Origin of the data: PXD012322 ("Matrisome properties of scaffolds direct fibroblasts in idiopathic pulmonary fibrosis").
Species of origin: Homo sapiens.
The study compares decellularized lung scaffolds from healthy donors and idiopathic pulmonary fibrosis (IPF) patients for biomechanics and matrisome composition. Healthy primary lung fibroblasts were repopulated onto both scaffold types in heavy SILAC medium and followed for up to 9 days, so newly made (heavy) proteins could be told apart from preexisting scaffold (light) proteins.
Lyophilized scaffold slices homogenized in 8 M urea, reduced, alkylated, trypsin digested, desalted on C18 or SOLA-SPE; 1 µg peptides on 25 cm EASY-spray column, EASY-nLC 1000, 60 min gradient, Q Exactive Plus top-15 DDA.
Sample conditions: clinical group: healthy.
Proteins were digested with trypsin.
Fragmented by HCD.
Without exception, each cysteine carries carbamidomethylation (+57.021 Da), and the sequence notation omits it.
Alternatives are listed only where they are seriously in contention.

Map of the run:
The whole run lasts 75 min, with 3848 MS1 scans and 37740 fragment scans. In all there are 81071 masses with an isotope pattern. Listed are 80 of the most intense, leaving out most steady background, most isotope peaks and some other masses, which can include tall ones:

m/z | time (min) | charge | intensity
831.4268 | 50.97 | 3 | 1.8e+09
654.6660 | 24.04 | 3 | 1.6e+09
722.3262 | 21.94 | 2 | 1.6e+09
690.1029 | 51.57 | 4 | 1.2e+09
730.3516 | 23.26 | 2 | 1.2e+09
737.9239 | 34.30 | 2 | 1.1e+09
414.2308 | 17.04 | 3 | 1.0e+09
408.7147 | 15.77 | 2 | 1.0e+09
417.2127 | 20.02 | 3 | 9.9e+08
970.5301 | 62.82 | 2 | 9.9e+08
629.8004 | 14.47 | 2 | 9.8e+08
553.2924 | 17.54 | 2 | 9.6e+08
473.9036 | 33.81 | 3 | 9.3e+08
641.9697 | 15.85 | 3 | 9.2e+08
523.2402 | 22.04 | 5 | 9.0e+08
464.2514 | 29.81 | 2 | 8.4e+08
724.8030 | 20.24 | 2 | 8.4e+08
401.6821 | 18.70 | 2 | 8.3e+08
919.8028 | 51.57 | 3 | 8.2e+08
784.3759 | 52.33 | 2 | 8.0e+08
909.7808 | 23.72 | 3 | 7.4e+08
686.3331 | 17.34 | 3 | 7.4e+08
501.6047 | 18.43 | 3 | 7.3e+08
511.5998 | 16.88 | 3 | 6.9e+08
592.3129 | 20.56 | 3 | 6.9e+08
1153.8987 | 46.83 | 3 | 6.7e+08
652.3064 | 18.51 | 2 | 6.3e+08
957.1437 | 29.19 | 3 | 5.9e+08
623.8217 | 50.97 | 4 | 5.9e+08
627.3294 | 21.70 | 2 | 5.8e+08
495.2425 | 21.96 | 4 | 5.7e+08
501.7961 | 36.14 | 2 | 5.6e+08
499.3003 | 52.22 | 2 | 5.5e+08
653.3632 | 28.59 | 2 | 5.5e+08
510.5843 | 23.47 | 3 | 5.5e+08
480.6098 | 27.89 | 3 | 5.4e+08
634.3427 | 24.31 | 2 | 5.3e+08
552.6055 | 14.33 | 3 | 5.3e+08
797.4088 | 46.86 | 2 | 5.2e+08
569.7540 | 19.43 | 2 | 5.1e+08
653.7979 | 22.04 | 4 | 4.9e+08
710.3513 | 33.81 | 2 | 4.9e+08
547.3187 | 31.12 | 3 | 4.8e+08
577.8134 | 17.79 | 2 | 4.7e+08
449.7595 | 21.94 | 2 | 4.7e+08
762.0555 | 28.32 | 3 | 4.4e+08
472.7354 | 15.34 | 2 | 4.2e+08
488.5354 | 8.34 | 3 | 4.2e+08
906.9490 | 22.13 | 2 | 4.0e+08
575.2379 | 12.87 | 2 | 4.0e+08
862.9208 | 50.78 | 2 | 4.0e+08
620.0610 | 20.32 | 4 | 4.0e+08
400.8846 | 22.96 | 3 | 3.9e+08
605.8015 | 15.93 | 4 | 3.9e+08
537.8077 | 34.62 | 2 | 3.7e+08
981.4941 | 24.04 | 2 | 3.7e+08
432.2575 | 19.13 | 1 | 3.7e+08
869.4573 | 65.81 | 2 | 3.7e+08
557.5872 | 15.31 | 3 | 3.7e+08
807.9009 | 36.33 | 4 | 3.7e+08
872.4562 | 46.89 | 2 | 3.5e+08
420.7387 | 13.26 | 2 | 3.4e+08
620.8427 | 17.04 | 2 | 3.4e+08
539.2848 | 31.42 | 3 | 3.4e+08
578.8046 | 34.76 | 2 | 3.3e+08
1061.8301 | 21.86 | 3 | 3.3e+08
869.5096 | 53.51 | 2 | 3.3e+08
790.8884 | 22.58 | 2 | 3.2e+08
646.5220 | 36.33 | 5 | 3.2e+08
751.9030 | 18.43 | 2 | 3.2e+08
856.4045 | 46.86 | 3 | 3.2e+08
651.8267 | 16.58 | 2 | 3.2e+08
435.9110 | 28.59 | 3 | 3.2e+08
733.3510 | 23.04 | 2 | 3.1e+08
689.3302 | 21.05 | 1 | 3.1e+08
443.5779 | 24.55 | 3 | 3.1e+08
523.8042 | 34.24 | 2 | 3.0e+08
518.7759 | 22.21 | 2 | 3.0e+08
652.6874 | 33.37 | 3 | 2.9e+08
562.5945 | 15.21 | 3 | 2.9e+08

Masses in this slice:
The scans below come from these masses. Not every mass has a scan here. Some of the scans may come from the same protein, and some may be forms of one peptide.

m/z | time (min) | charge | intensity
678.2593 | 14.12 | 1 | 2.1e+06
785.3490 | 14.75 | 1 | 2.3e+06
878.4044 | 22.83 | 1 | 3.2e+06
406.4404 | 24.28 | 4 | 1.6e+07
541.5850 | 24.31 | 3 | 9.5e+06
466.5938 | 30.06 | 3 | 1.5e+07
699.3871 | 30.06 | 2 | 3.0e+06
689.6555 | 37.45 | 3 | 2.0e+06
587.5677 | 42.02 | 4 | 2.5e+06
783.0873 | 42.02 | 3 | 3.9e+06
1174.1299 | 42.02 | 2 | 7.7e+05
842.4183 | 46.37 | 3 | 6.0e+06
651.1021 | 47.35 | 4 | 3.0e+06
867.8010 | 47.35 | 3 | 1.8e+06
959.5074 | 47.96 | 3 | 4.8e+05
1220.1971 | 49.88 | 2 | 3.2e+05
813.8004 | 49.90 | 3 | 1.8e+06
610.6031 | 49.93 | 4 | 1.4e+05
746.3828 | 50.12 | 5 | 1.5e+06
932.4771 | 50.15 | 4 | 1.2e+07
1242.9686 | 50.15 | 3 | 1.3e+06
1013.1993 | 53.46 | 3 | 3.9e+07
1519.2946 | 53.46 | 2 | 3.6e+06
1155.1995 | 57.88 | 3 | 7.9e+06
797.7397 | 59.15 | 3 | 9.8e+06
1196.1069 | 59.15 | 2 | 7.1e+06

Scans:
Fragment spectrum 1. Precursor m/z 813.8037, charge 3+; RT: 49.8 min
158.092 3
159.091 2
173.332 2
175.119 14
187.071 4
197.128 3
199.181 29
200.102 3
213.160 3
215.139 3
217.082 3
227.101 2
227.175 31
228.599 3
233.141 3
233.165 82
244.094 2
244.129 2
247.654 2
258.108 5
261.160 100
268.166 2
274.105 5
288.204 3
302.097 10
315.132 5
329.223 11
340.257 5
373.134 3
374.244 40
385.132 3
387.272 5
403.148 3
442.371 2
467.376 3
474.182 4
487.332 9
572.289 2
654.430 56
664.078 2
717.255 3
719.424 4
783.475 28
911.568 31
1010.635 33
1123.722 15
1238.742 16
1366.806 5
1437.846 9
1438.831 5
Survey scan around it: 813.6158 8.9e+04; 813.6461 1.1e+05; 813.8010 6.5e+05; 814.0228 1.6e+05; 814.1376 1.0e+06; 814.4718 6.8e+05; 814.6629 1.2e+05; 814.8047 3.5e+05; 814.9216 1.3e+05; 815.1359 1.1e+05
Annotated peaks:
175.119  y1 +R
288.204  y2 +L
387.272  y3 +V
654.430  y6 +PAV
783.475  y7 +E
911.568  y8 +K
1010.635  y9 +V
1123.722  y10 +I
1238.742  y11 +D
1366.806  y12 +Q
1437.846  y13 +A
719.424  y13^2+
261.160  b2 +FL
374.244  b3 +I
487.332  b4 +L
158.092  y1-NH3
233.165  a2
187.071  int(GE)
197.128  int(IT-H2O)
199.181  int(LI-CO)
200.102  int(AQ)
213.160  int(IV)
215.139  int(IT)
217.082  int(TD)
227.101  int(EP)
227.175  int(LI)
244.094  int(QD)
258.108  int(GEA)
268.166  int(PAV)
274.105  int(TDG)
302.097  int(DGE)
315.132  int(AQD)
340.257  int(LIL)
373.134  int(DGEA)
403.148  int(TDGE)
Peptide matches:
  FLILITDGEAQDIVKEPAVVLR 99%
From: Collagen alpha-6(VI) chain (COL6A6, A6NMZ7)

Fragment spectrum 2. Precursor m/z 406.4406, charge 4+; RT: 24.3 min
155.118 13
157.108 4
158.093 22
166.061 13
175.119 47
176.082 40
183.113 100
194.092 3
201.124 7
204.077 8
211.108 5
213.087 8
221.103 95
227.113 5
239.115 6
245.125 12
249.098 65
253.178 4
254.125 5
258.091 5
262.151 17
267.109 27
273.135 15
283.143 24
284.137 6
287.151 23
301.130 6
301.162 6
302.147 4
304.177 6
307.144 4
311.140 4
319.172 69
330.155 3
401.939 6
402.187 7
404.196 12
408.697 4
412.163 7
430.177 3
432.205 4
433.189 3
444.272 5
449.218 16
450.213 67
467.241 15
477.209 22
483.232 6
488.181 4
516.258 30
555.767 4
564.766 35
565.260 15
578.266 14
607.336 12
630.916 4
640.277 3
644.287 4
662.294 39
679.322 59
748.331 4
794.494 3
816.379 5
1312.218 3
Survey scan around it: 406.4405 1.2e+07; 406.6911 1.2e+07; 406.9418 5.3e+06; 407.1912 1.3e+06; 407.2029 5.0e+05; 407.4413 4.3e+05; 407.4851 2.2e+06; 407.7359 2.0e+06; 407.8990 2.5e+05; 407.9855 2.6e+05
Annotated peaks:
175.119  y1 +R
262.151  y2 +S
319.172  y3 +G
450.213  y4 +M
662.294  y6 +PD
483.232  y8^2+ +FR
564.766  y9^2+ +Y
157.108  y1-H2O
158.093  y1-NH3
245.125  y2-NH3
301.162  y3-H2O
302.147  y3-NH3
432.205  y4-H2O
433.189  y4-NH3
644.287  y6-H2O
555.767  y9-H2O^2+
211.108  b2-H2O
477.209  b4-H2O
640.277  b5-H2O
578.266  b9-H2O^2+
201.124  a2
401.939  prec-H2O^4+
402.187  prec-NH3^4+
467.241  int(YFR)
488.181  int(PDMGS)
516.258  int(FRPD)
Peptide matches:
  EVEHYFRPDMGSR 99%
From: Collagen alpha-6(VI) chain (COL6A6, A6NMZ7)

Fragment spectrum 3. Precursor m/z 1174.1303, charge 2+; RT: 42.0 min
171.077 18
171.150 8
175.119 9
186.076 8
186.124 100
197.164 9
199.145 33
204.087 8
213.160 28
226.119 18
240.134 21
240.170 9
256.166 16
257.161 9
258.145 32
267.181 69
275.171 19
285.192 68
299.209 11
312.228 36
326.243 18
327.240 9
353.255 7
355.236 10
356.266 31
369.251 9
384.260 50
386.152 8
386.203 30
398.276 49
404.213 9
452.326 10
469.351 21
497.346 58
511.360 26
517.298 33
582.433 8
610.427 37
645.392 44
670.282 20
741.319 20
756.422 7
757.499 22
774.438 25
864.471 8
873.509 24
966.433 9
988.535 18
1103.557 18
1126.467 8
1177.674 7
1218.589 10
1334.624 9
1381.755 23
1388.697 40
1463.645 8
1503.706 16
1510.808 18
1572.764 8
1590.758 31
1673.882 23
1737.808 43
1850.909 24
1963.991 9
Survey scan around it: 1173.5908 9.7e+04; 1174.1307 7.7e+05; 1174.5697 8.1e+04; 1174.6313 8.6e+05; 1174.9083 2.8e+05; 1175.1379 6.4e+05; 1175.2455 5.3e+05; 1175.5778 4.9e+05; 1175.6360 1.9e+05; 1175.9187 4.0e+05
Annotated peaks:
275.171  y2 +QK
404.213  y3 +E
517.298  y4 +L
645.392  y5 +K
774.438  y6 +E
873.509  y7 +V
988.535  y8 +D
1103.557  y9 +D
1218.589  y10 +D
1388.697  y12 +GL
1503.706  y13 +D
1590.758  y14 +S
1737.808  y15 +F
1850.909  y16 +L
1963.991  y17 +L
186.124  b2 +GK
285.192  b3 +V
384.260  b4 +V
497.346  b5 +L
610.427  b6 +L
757.499  b7 +F
257.161  y2-H2O
258.145  y2-NH3
386.203  y3-H2O
756.422  y6-H2O
1572.764  y14-H2O
267.181  b3-H2O
356.266  a4
469.351  a5
582.433  a6
171.150  int(VV-CO)
199.145  int(VV)
213.160  int(VL)
312.228  int(VVL)
326.243  int(VLL)
327.240  int(KVV)
Peptide matches:
  GKVVLLFSDGLDDDVEKLEQK 99%
From: Collagen alpha-6(VI) chain (COL6A6, A6NMZ7)

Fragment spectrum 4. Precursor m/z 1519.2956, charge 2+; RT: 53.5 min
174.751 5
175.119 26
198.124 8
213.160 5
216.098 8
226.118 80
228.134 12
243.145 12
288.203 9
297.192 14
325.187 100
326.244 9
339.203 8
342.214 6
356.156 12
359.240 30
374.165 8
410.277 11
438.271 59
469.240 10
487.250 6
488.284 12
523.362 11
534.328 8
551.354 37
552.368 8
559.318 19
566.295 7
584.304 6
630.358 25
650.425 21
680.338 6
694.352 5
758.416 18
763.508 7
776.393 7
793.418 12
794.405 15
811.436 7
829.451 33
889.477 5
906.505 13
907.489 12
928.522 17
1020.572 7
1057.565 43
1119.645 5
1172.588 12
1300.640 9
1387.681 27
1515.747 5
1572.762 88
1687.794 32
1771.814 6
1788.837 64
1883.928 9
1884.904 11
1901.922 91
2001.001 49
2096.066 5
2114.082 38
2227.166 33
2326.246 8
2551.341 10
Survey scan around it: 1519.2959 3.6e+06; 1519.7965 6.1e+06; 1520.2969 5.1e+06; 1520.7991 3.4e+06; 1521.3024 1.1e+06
Annotated peaks:
175.119  y1 +R
288.203  y2 +L
359.240  y3 +A
488.284  y4 +E
559.318  y5 +A
630.358  y6 +A
758.416  y7 +Q
829.451  y8 +A
928.522  y9 +V
1057.565  y10 +E
1172.588  y11 +D
1300.640  y12 +Q
1387.681  y13 +S
1515.747  y14 +Q
1572.762  y15 +G
1687.794  y16 +D
1788.837  y17 +T
1901.922  y18 +L
2001.001  y19 +V
2114.082  y20 +L
2227.166  y21 +L
2326.246  y22 +V
2551.341  y24 +PQ
228.134  b2 +IN
487.250  b5 +TGT
584.304  b6 +P
811.436  b8 +QV
342.214  y3-NH3
1771.814  y17-NH3
1884.904  y18-NH3
2096.066  y20-H2O
469.240  b5-H2O
566.295  b6-H2O
694.352  b7-H2O
793.418  b8-H2O
794.405  b8-NH3
906.505  b9-H2O
907.489  b9-NH3
1020.572  b10-NH3
1119.645  b11-NH3
198.124  int(PQ-CO)
213.160  int(VL)
216.098  int(NT)
226.118  int(PQ)
325.187  int(PQV)
326.244  int(VLL)
374.165  int(NTGT)
438.271  int(PQVL)
551.354  int(PQVLL)
650.425  int(PQVLLV)
Peptide matches:
  INTGTPQVLLVLTDGQSQDEVAQAAEALR 99%
From: Collagen alpha-6(VI) chain (COL6A6, A6NMZ7)

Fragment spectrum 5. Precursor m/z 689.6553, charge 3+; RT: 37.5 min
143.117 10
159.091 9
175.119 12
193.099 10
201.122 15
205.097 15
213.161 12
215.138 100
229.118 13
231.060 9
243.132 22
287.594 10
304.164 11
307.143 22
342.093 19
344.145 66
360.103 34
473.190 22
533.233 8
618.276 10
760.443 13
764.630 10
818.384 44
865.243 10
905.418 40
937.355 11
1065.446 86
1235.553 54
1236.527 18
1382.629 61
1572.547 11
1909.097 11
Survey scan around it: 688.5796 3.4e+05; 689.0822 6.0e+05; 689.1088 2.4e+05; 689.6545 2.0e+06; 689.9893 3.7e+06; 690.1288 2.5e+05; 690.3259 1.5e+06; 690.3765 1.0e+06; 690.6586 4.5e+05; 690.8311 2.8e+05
Annotated peaks:
307.143  y2 +CK
818.384  y6
905.418  y7 +S
1065.446  y8 +C
533.233  y8^2+
1235.553  y10 +GI
618.276  y10^2+
1382.629  y11 +F
243.132  b2 +IE
473.190  b4 +DD
215.138  a2
201.122  int(DL-CO)
205.097  int(FG)
213.161  int(LV)
229.118  int(DL)
231.060  int(DD)
304.164  int(VFG)
342.093  int(EDD-H2O)
344.145  int(DDL)
360.103  int(EDD)
Peptide matches:
  IEDDLVFGICSPREECK 99%
From: Collagen alpha-6(VI) chain (COL6A6, A6NMZ7)

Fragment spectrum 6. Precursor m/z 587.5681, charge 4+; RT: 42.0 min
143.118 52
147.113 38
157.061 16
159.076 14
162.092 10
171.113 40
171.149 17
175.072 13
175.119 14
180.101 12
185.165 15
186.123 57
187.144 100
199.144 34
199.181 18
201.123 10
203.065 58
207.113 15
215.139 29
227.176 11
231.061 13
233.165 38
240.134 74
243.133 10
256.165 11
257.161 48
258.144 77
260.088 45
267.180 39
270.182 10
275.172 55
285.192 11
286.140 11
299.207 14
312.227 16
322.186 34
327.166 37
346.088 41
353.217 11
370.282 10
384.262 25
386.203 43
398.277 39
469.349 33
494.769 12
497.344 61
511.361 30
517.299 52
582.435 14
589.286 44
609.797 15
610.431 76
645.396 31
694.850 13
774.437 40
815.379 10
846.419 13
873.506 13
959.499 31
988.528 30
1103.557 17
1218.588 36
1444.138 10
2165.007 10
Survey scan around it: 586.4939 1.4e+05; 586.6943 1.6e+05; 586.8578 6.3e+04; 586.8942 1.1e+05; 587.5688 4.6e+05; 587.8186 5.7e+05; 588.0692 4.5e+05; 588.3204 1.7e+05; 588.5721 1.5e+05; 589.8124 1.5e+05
Same neutral mass as scan 3, at another charge and at about the same time. Shared peaks include scan 3's y2, y4, y5, y6, y7, y8, y9 and y10.
Annotated peaks:
147.113  y1 +K
275.172  y2 +Q
517.299  y4 +LE
645.396  y5 +K
774.437  y6 +E
873.506  y7 +V
988.528  y8 +D
494.769  y8^2+
1103.557  y9 +D
1218.588  y10 +D
609.797  y10^2+
694.850  y12^2+ +GL
186.123  b2 +GK
285.192  b3 +V
384.262  b4 +V
497.344  b5 +L
610.431  b6 +L
257.161  y2-H2O
258.144  y2-NH3
386.203  y3-H2O
267.180  b3-H2O
469.349  a5
582.435  a6
260.088  int(SDG)
286.140  int(DGL)
312.227  int(VVL)
346.088  int(DDD)
Peptide matches:
  GKVVLLFSDGLDDDVEKLEQK 99%
From: Collagen alpha-6(VI) chain (COL6A6, A6NMZ7)

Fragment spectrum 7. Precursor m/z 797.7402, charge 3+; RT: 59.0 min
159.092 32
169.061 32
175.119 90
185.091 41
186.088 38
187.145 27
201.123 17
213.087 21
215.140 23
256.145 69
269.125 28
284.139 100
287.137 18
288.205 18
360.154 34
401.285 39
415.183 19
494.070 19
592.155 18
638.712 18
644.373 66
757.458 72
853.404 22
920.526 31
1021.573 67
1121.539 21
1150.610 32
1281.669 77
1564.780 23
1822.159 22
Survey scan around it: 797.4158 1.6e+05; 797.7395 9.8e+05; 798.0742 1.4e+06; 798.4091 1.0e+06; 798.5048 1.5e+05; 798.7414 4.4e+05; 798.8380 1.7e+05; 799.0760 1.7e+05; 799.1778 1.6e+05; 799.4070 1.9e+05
Annotated peaks:
175.119  y1 +R
288.205  y2 +L
401.285  y3 +I
644.373  y5 +QD
757.458  y6 +L
920.526  y7 +Y
1021.573  y8 +T
1150.610  y9 +E
1281.669  y10 +M
1564.780  y12 +PW
186.088  b2 +GQ
287.137  b3 +T
169.061  b2-NH3
269.125  b3-H2O
187.145  int(TL-CO)
215.140  int(TL)
256.145  int(PW-CO)
284.139  int(PW)
415.183  int(PWM)
159.092  imm. W
Peptide matches:
  GQTLLEGQPWMETYLQDILR 99%
From: Collagen alpha-6(VI) chain (COL6A6, A6NMZ7)

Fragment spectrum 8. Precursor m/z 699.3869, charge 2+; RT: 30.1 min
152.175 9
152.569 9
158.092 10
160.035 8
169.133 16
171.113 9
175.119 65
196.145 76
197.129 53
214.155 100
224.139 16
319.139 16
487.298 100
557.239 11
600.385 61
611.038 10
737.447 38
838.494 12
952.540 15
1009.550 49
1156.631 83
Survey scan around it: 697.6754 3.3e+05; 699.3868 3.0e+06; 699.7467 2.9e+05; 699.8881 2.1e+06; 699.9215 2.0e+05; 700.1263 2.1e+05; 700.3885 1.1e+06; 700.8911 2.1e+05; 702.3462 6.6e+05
Annotated peaks:
175.119  y1 +R
487.298  y5
600.385  y6 +I
737.447  y7 +H
838.494  y8 +T
952.540  y9 +N
1009.550  y10 +G
1156.631  y11 +F
158.092  y1-NH3
224.139  b2-H2O
214.155  a2
171.113  int(IG)
319.139  int(FGN)
Peptide matches:
  QIFGNTHIGAALR 99%
From: Collagen alpha-6(VI) chain (COL6A6, A6NMZ7)

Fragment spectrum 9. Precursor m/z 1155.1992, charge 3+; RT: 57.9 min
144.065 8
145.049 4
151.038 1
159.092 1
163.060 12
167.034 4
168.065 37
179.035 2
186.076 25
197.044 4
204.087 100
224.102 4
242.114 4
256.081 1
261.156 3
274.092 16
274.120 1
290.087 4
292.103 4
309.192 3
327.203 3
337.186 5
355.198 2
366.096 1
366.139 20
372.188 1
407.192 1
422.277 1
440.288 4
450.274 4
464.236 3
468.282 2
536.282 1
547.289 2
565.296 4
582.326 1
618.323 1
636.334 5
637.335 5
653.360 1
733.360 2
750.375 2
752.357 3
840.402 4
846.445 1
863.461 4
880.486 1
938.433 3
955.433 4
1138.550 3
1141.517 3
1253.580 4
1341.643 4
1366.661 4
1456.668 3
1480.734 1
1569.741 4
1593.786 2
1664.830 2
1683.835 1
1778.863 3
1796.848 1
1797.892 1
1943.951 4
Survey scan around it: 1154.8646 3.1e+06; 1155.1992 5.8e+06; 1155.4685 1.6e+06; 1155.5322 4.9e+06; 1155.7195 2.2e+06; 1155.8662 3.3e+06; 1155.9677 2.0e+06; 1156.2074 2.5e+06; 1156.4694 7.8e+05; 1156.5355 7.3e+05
Annotated peaks: none
Peptide matches: not identified

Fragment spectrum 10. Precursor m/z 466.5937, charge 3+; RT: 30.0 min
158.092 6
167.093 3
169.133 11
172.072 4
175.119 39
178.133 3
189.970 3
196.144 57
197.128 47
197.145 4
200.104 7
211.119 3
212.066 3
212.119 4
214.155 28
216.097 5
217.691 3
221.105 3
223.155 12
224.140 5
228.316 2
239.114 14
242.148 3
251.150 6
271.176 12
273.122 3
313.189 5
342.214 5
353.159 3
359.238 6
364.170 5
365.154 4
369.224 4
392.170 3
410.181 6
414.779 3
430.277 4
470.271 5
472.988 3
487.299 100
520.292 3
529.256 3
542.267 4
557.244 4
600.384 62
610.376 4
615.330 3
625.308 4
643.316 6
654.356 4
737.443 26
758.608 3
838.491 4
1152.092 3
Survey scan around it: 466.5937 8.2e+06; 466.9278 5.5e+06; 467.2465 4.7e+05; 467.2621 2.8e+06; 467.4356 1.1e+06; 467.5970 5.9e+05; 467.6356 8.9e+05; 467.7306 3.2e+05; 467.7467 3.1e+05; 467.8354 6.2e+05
Same neutral mass as scan 8, at another charge and at about the same time. Recurring here: that scan's y1, y5, y6, y7 and y8.
Annotated peaks:
175.119  y1 +R
359.238  y3 +AL
430.277  y4 +A
487.299  y5 +G
600.384  y6 +I
737.443  y7 +H
369.224  y7^2+
838.491  y8 +T
242.148  b2 +QI
158.092  y1-NH3
271.176  y2-NH3
342.214  y3-NH3
470.271  y5-NH3
224.140  b2-H2O
542.267  b5-H2O
643.316  b6-H2O
214.155  a2
172.072  int(GN)
200.104  int(GAA)
211.119  int(TH-CO)
216.097  int(NT)
221.105  int(TH-H2O)
223.155  int(HI-CO)
239.114  int(TH)
251.150  int(HI)
273.122  int(GNT)
313.189  int(IGAA)
353.159  int(NTH)
410.181  int(GNTH)
Peptide matches:
  QIFGNTHIGAALR 99%
From: Collagen alpha-6(VI) chain (COL6A6, A6NMZ7)

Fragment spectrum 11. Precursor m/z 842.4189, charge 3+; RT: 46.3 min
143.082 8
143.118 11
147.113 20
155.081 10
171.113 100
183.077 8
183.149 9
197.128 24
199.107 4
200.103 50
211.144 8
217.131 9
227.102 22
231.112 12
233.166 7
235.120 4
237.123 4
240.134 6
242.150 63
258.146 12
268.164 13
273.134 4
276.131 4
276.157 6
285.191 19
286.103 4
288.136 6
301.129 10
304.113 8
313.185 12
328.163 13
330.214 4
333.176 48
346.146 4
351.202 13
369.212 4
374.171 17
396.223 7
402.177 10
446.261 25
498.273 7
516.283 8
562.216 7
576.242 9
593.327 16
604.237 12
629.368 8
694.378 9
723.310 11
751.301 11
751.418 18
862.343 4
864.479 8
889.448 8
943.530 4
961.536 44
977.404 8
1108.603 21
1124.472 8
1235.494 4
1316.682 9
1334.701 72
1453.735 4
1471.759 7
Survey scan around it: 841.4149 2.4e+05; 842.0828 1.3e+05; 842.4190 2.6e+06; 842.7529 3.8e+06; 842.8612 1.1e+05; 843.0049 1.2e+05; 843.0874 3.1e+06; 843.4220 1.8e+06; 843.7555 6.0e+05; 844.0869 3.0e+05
Annotated peaks:
147.113  y1 +K
276.157  y2 +E
333.176  y3 +G
446.261  y4 +I
593.327  y5 +F
694.378  y6 +T
864.479  y8 +LG
961.536  y9 +P
1108.603  y10 +F
1334.701  y12 +PE
1471.759  y13 +H
171.113  b2 +IG
242.150  b3 +A
313.185  b4 +A
258.146  y2-H2O
943.530  y9-H2O
1316.682  y12-H2O
1453.735  y13-H2O
143.118  a2
285.191  a4
143.082  int(AA)
183.149  int(PL-CO)
199.107  int(PE-CO)
200.103  int(AQ)
211.144  int(PL)
227.102  int(PE)
235.120  int(HP)
268.164  int(PLG)
273.134  int(YH-CO)
286.103  int(SDT-H2O)
301.129  int(YH)
304.113  int(SDT)
328.163  int(GAAQ)
369.212  int(PLGT)
374.171  int(PEF)
402.177  int(TYH)
516.283  int(PLGTF)
629.368  int(PLGTFI)
Peptide matches:
  IGAAQFSDTYHPEFPLGTFIGEK 99%
From: Collagen alpha-6(VI) chain (COL6A6, A6NMZ7)

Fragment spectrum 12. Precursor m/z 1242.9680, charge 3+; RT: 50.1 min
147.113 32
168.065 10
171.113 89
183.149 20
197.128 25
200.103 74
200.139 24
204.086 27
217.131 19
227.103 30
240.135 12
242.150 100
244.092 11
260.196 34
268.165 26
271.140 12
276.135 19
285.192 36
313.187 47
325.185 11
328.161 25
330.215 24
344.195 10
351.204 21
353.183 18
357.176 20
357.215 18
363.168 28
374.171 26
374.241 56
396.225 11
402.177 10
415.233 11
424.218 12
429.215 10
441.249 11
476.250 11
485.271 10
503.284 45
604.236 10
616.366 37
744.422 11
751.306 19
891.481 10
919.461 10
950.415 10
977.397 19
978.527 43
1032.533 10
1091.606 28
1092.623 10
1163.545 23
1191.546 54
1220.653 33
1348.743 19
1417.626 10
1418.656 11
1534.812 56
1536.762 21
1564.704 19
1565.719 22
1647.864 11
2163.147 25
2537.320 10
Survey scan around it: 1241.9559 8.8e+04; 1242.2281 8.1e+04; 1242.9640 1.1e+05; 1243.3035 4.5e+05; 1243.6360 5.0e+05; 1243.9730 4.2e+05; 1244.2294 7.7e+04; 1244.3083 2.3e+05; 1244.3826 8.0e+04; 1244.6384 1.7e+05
Against scan 11, this peptide measures about 1201.65 Da heavier. The peaks in common include that scan's b2, b3, b4 and y1. Shifted by that mass: scan 11's y3 to 1534.812 (y13 here), y9 to 2163.147 (y19 here).
Annotated peaks:
147.113  y1 +K
260.196  y2 +I
374.241  y3 +N
503.284  y4 +E
616.366  y5 +I
744.422  y6 +Q
891.481  y7 +F
978.527  y8 +S
1091.606  y9 +I
1220.653  y10 +E
1348.743  y11 +K
1534.812  y13 +GE
2163.147  y19
171.113  b2 +IG
242.150  b3 +A
313.187  b4 +A
441.249  b5 +Q
1191.546  b11
1417.626  b13 +PE
1564.704  b14 +F
357.215  y3-NH3
485.271  y4-H2O
424.218  b5-NH3
285.192  a4
1163.545  a11
200.103  int(AQ)
227.103  int(PE)
244.092  int(EN)
268.165  int(PLG)
271.140  int(AAQ)
276.135  int(QF)
328.161  int(GAAQ)
357.176  int(IEN)
363.168  int(QFS)
374.171  int(PEF)
402.177  int(TYH)
415.233  int(FPLG)
476.250  int(ISFQ)
1565.719  b14 isotope
Peptide matches:
  IGAAQFSDTYHPEFPLGTFIGEKEISFQIENIK 99%
From: Collagen alpha-6(VI) chain (COL6A6, A6NMZ7)

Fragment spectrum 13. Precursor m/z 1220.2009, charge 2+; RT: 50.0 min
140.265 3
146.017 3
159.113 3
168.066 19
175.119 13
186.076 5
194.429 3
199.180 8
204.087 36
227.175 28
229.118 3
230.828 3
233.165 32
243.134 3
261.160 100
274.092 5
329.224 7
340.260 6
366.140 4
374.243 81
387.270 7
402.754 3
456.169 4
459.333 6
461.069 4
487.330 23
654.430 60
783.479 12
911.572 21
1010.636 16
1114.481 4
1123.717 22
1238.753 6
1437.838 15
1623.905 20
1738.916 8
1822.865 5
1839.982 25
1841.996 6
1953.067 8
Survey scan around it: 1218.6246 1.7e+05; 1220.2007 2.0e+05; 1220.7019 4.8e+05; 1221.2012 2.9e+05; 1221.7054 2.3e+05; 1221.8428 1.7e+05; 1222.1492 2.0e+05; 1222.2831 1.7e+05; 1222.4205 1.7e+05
Same neutral mass as scan 1, in a different charge state and at about the same time. Recurring here: that scan's y3, y6, y7, y8, y9, y10, y11 and y13.
Annotated peaks:
175.119  y1 +R
387.270  y3 +VL
654.430  y6 +PAV
783.479  y7 +E
911.572  y8 +K
1010.636  y9 +V
1123.717  y10 +I
1238.753  y11 +D
1437.838  y13 +AQ
1623.905  y15 +GE
1738.916  y16 +D
1839.982  y17 +T
1953.067  y18 +I
261.160  b2 +FL
374.243  b3 +I
487.330  b4 +L
233.165  a2
459.333  a4
199.180  int(LI-CO)
227.175  int(LI)
229.118  int(DI)
340.260  int(LIL)
Peptide matches:
  FLILITDGEAQDIVKEPAVVLR 99%
From: Collagen alpha-6(VI) chain (COL6A6, A6NMZ7)

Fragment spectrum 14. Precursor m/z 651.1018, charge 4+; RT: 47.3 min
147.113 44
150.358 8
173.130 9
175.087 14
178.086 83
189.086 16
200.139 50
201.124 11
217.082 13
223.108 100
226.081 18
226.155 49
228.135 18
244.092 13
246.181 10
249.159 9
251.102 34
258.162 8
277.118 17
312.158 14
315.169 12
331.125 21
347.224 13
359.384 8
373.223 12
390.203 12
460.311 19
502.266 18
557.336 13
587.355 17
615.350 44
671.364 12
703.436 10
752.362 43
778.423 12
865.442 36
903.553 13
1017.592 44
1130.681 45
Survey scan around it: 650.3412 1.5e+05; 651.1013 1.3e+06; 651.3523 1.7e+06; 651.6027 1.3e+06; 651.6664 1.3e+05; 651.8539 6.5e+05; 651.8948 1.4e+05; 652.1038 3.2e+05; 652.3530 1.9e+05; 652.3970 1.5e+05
Annotated peaks:
147.113  y1 +K
246.181  y2 +V
347.224  y3 +T
460.311  y4 +I
703.436  y6 +KD
903.553  y8 +SL
1017.592  y9 +N
1130.681  y10 +L
251.102  b2 +YS
312.158  b5^2+ +PKF
752.362  b6 +E
865.442  b7 +I
557.336  y5-H2O
778.423  y14-H2O^2+
223.108  a2
189.086  int(SE-CO)
200.139  int(NI-CO)
201.124  int(SL)
217.082  int(SE)
226.081  int(EN-H2O)
226.155  int(PK)
228.135  int(NI)
244.092  int(EN)
277.118  int(FE)
331.125  int(SEN)
373.223  int(PKF)
390.203  int(FEI)
502.266  int(PKFE)
615.350  int(PKFEI)
Peptide matches:
  YSPKFEIYSENILNSLKDITVK 99%
From: Collagen alpha-6(VI) chain (COL6A6, A6NMZ7)

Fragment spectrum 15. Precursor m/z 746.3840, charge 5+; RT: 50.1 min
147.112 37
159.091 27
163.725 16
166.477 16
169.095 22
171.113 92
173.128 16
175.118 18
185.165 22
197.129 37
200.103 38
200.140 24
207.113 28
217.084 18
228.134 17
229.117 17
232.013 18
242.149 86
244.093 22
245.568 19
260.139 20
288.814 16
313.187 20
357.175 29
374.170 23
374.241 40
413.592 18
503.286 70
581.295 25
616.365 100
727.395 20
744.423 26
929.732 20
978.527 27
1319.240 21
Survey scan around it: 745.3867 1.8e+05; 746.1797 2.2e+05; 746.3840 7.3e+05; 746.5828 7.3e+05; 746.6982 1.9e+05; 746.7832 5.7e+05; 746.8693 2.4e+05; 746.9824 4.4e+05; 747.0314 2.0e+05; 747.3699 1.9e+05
Annotated peaks:
147.112  y1 +K
374.241  y3 +NI
503.286  y4 +E
616.365  y5 +I
744.423  y6 +Q
978.527  y8 +SF
171.113  b2 +IG
242.149  b3 +A
313.187  b4 +A
727.395  y6-NH3
200.103  int(AQ)
200.140  int(NI-CO)
228.134  int(NI)
244.093  int(EN)
357.175  int(IEN)
374.170  int(PEF)
Peptide matches:
  IGAAQFSDTYHPEFPLGTFIGEKEISFQIENIK isolated at M+1 90%
From: Collagen alpha-6(VI) chain (COL6A6, A6NMZ7)

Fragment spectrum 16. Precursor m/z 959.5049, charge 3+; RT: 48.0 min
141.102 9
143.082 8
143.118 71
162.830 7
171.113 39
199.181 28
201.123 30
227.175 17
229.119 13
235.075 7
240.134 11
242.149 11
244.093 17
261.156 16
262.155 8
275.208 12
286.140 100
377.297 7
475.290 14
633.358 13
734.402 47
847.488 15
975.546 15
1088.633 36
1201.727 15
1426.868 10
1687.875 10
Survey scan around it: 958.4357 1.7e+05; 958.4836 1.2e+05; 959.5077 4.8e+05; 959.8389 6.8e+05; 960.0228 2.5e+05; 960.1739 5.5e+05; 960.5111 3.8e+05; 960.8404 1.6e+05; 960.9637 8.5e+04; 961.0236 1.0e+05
Annotated peaks:
275.208  y2 +KK
475.290  y4 +AE
633.358  y6 +GT
734.402  y7 +T
847.488  y8 +I
975.546  y9 +Q
1088.633  y10 +I
1201.727  y11 +L
1687.875  y15
171.113  b2 +GI
286.140  b3 +D
143.118  a2
199.181  int(LI-CO)
201.123  int(ID-CO)
227.175  int(LI)
229.119  int(ID)
242.149  int(QL)
244.093  int(DQ)
Peptide matches:
  GIDIYSVGIGDVDDQQLIQITGTAEKK 90%
From: Collagen alpha-6(VI) chain (COL6A6, A6NMZ7)

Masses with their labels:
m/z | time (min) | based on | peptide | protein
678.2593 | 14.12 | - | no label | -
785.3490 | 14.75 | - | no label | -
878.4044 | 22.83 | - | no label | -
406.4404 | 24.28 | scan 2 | EVEHYFRPDMGSR | COL6A6
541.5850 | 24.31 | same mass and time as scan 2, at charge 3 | EVEHYFRPDMGSR | COL6A6
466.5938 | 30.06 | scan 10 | QIFGNTHIGAALR | COL6A6
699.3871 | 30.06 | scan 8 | QIFGNTHIGAALR | COL6A6
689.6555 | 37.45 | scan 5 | IEDDLVFGICSPREECK | COL6A6
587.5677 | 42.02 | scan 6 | GKVVLLFSDGLDDDVEKLEQK | COL6A6
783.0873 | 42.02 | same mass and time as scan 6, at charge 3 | GKVVLLFSDGLDDDVEKLEQK | COL6A6
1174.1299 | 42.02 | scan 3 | GKVVLLFSDGLDDDVEKLEQK | COL6A6
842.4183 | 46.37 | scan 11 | IGAAQFSDTYHPEFPLGTFIGEK | COL6A6
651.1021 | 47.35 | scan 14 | YSPKFEIYSENILNSLKDITVK | COL6A6
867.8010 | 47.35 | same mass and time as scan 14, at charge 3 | YSPKFEIYSENILNSLKDITVK | COL6A6
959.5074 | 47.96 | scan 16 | GIDIYSVGIGDVDDQQLIQITGTAEKK | COL6A6
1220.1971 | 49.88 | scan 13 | FLILITDGEAQDIVKEPAVVLR | COL6A6
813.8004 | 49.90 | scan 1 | FLILITDGEAQDIVKEPAVVLR | COL6A6
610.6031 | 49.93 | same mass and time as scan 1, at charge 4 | FLILITDGEAQDIVKEPAVVLR | COL6A6
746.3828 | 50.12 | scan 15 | IGAAQFSDTYHPEFPLGTFIGEKEISFQIENIK isolated at M+1 | COL6A6
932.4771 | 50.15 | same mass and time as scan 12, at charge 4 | IGAAQFSDTYHPEFPLGTFIGEKEISFQIENIK | COL6A6
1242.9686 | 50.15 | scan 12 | IGAAQFSDTYHPEFPLGTFIGEKEISFQIENIK | COL6A6
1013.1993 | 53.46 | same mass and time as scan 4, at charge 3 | INTGTPQVLLVLTDGQSQDEVAQAAEALR | COL6A6
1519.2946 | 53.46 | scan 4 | INTGTPQVLLVLTDGQSQDEVAQAAEALR | COL6A6
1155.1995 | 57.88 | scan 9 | no label | -
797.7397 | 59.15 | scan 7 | GQTLLEGQPWMETYLQDILR | COL6A6
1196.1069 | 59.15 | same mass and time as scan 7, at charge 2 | GQTLLEGQPWMETYLQDILR | COL6A6

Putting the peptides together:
- Scans 1, 2, 3, 4, 5, 6, 7, 8, 10, 11, 12, 13, 14, 15 and 16: 11 peptides of Collagen alpha-6(VI) chain (COL6A6, A6NMZ7). These scans cover residues 725-746, 787-803, 1039-1126, 1129-1155, 1200-1219, 1250-1271 and 1296-1316 of its 2263 residues.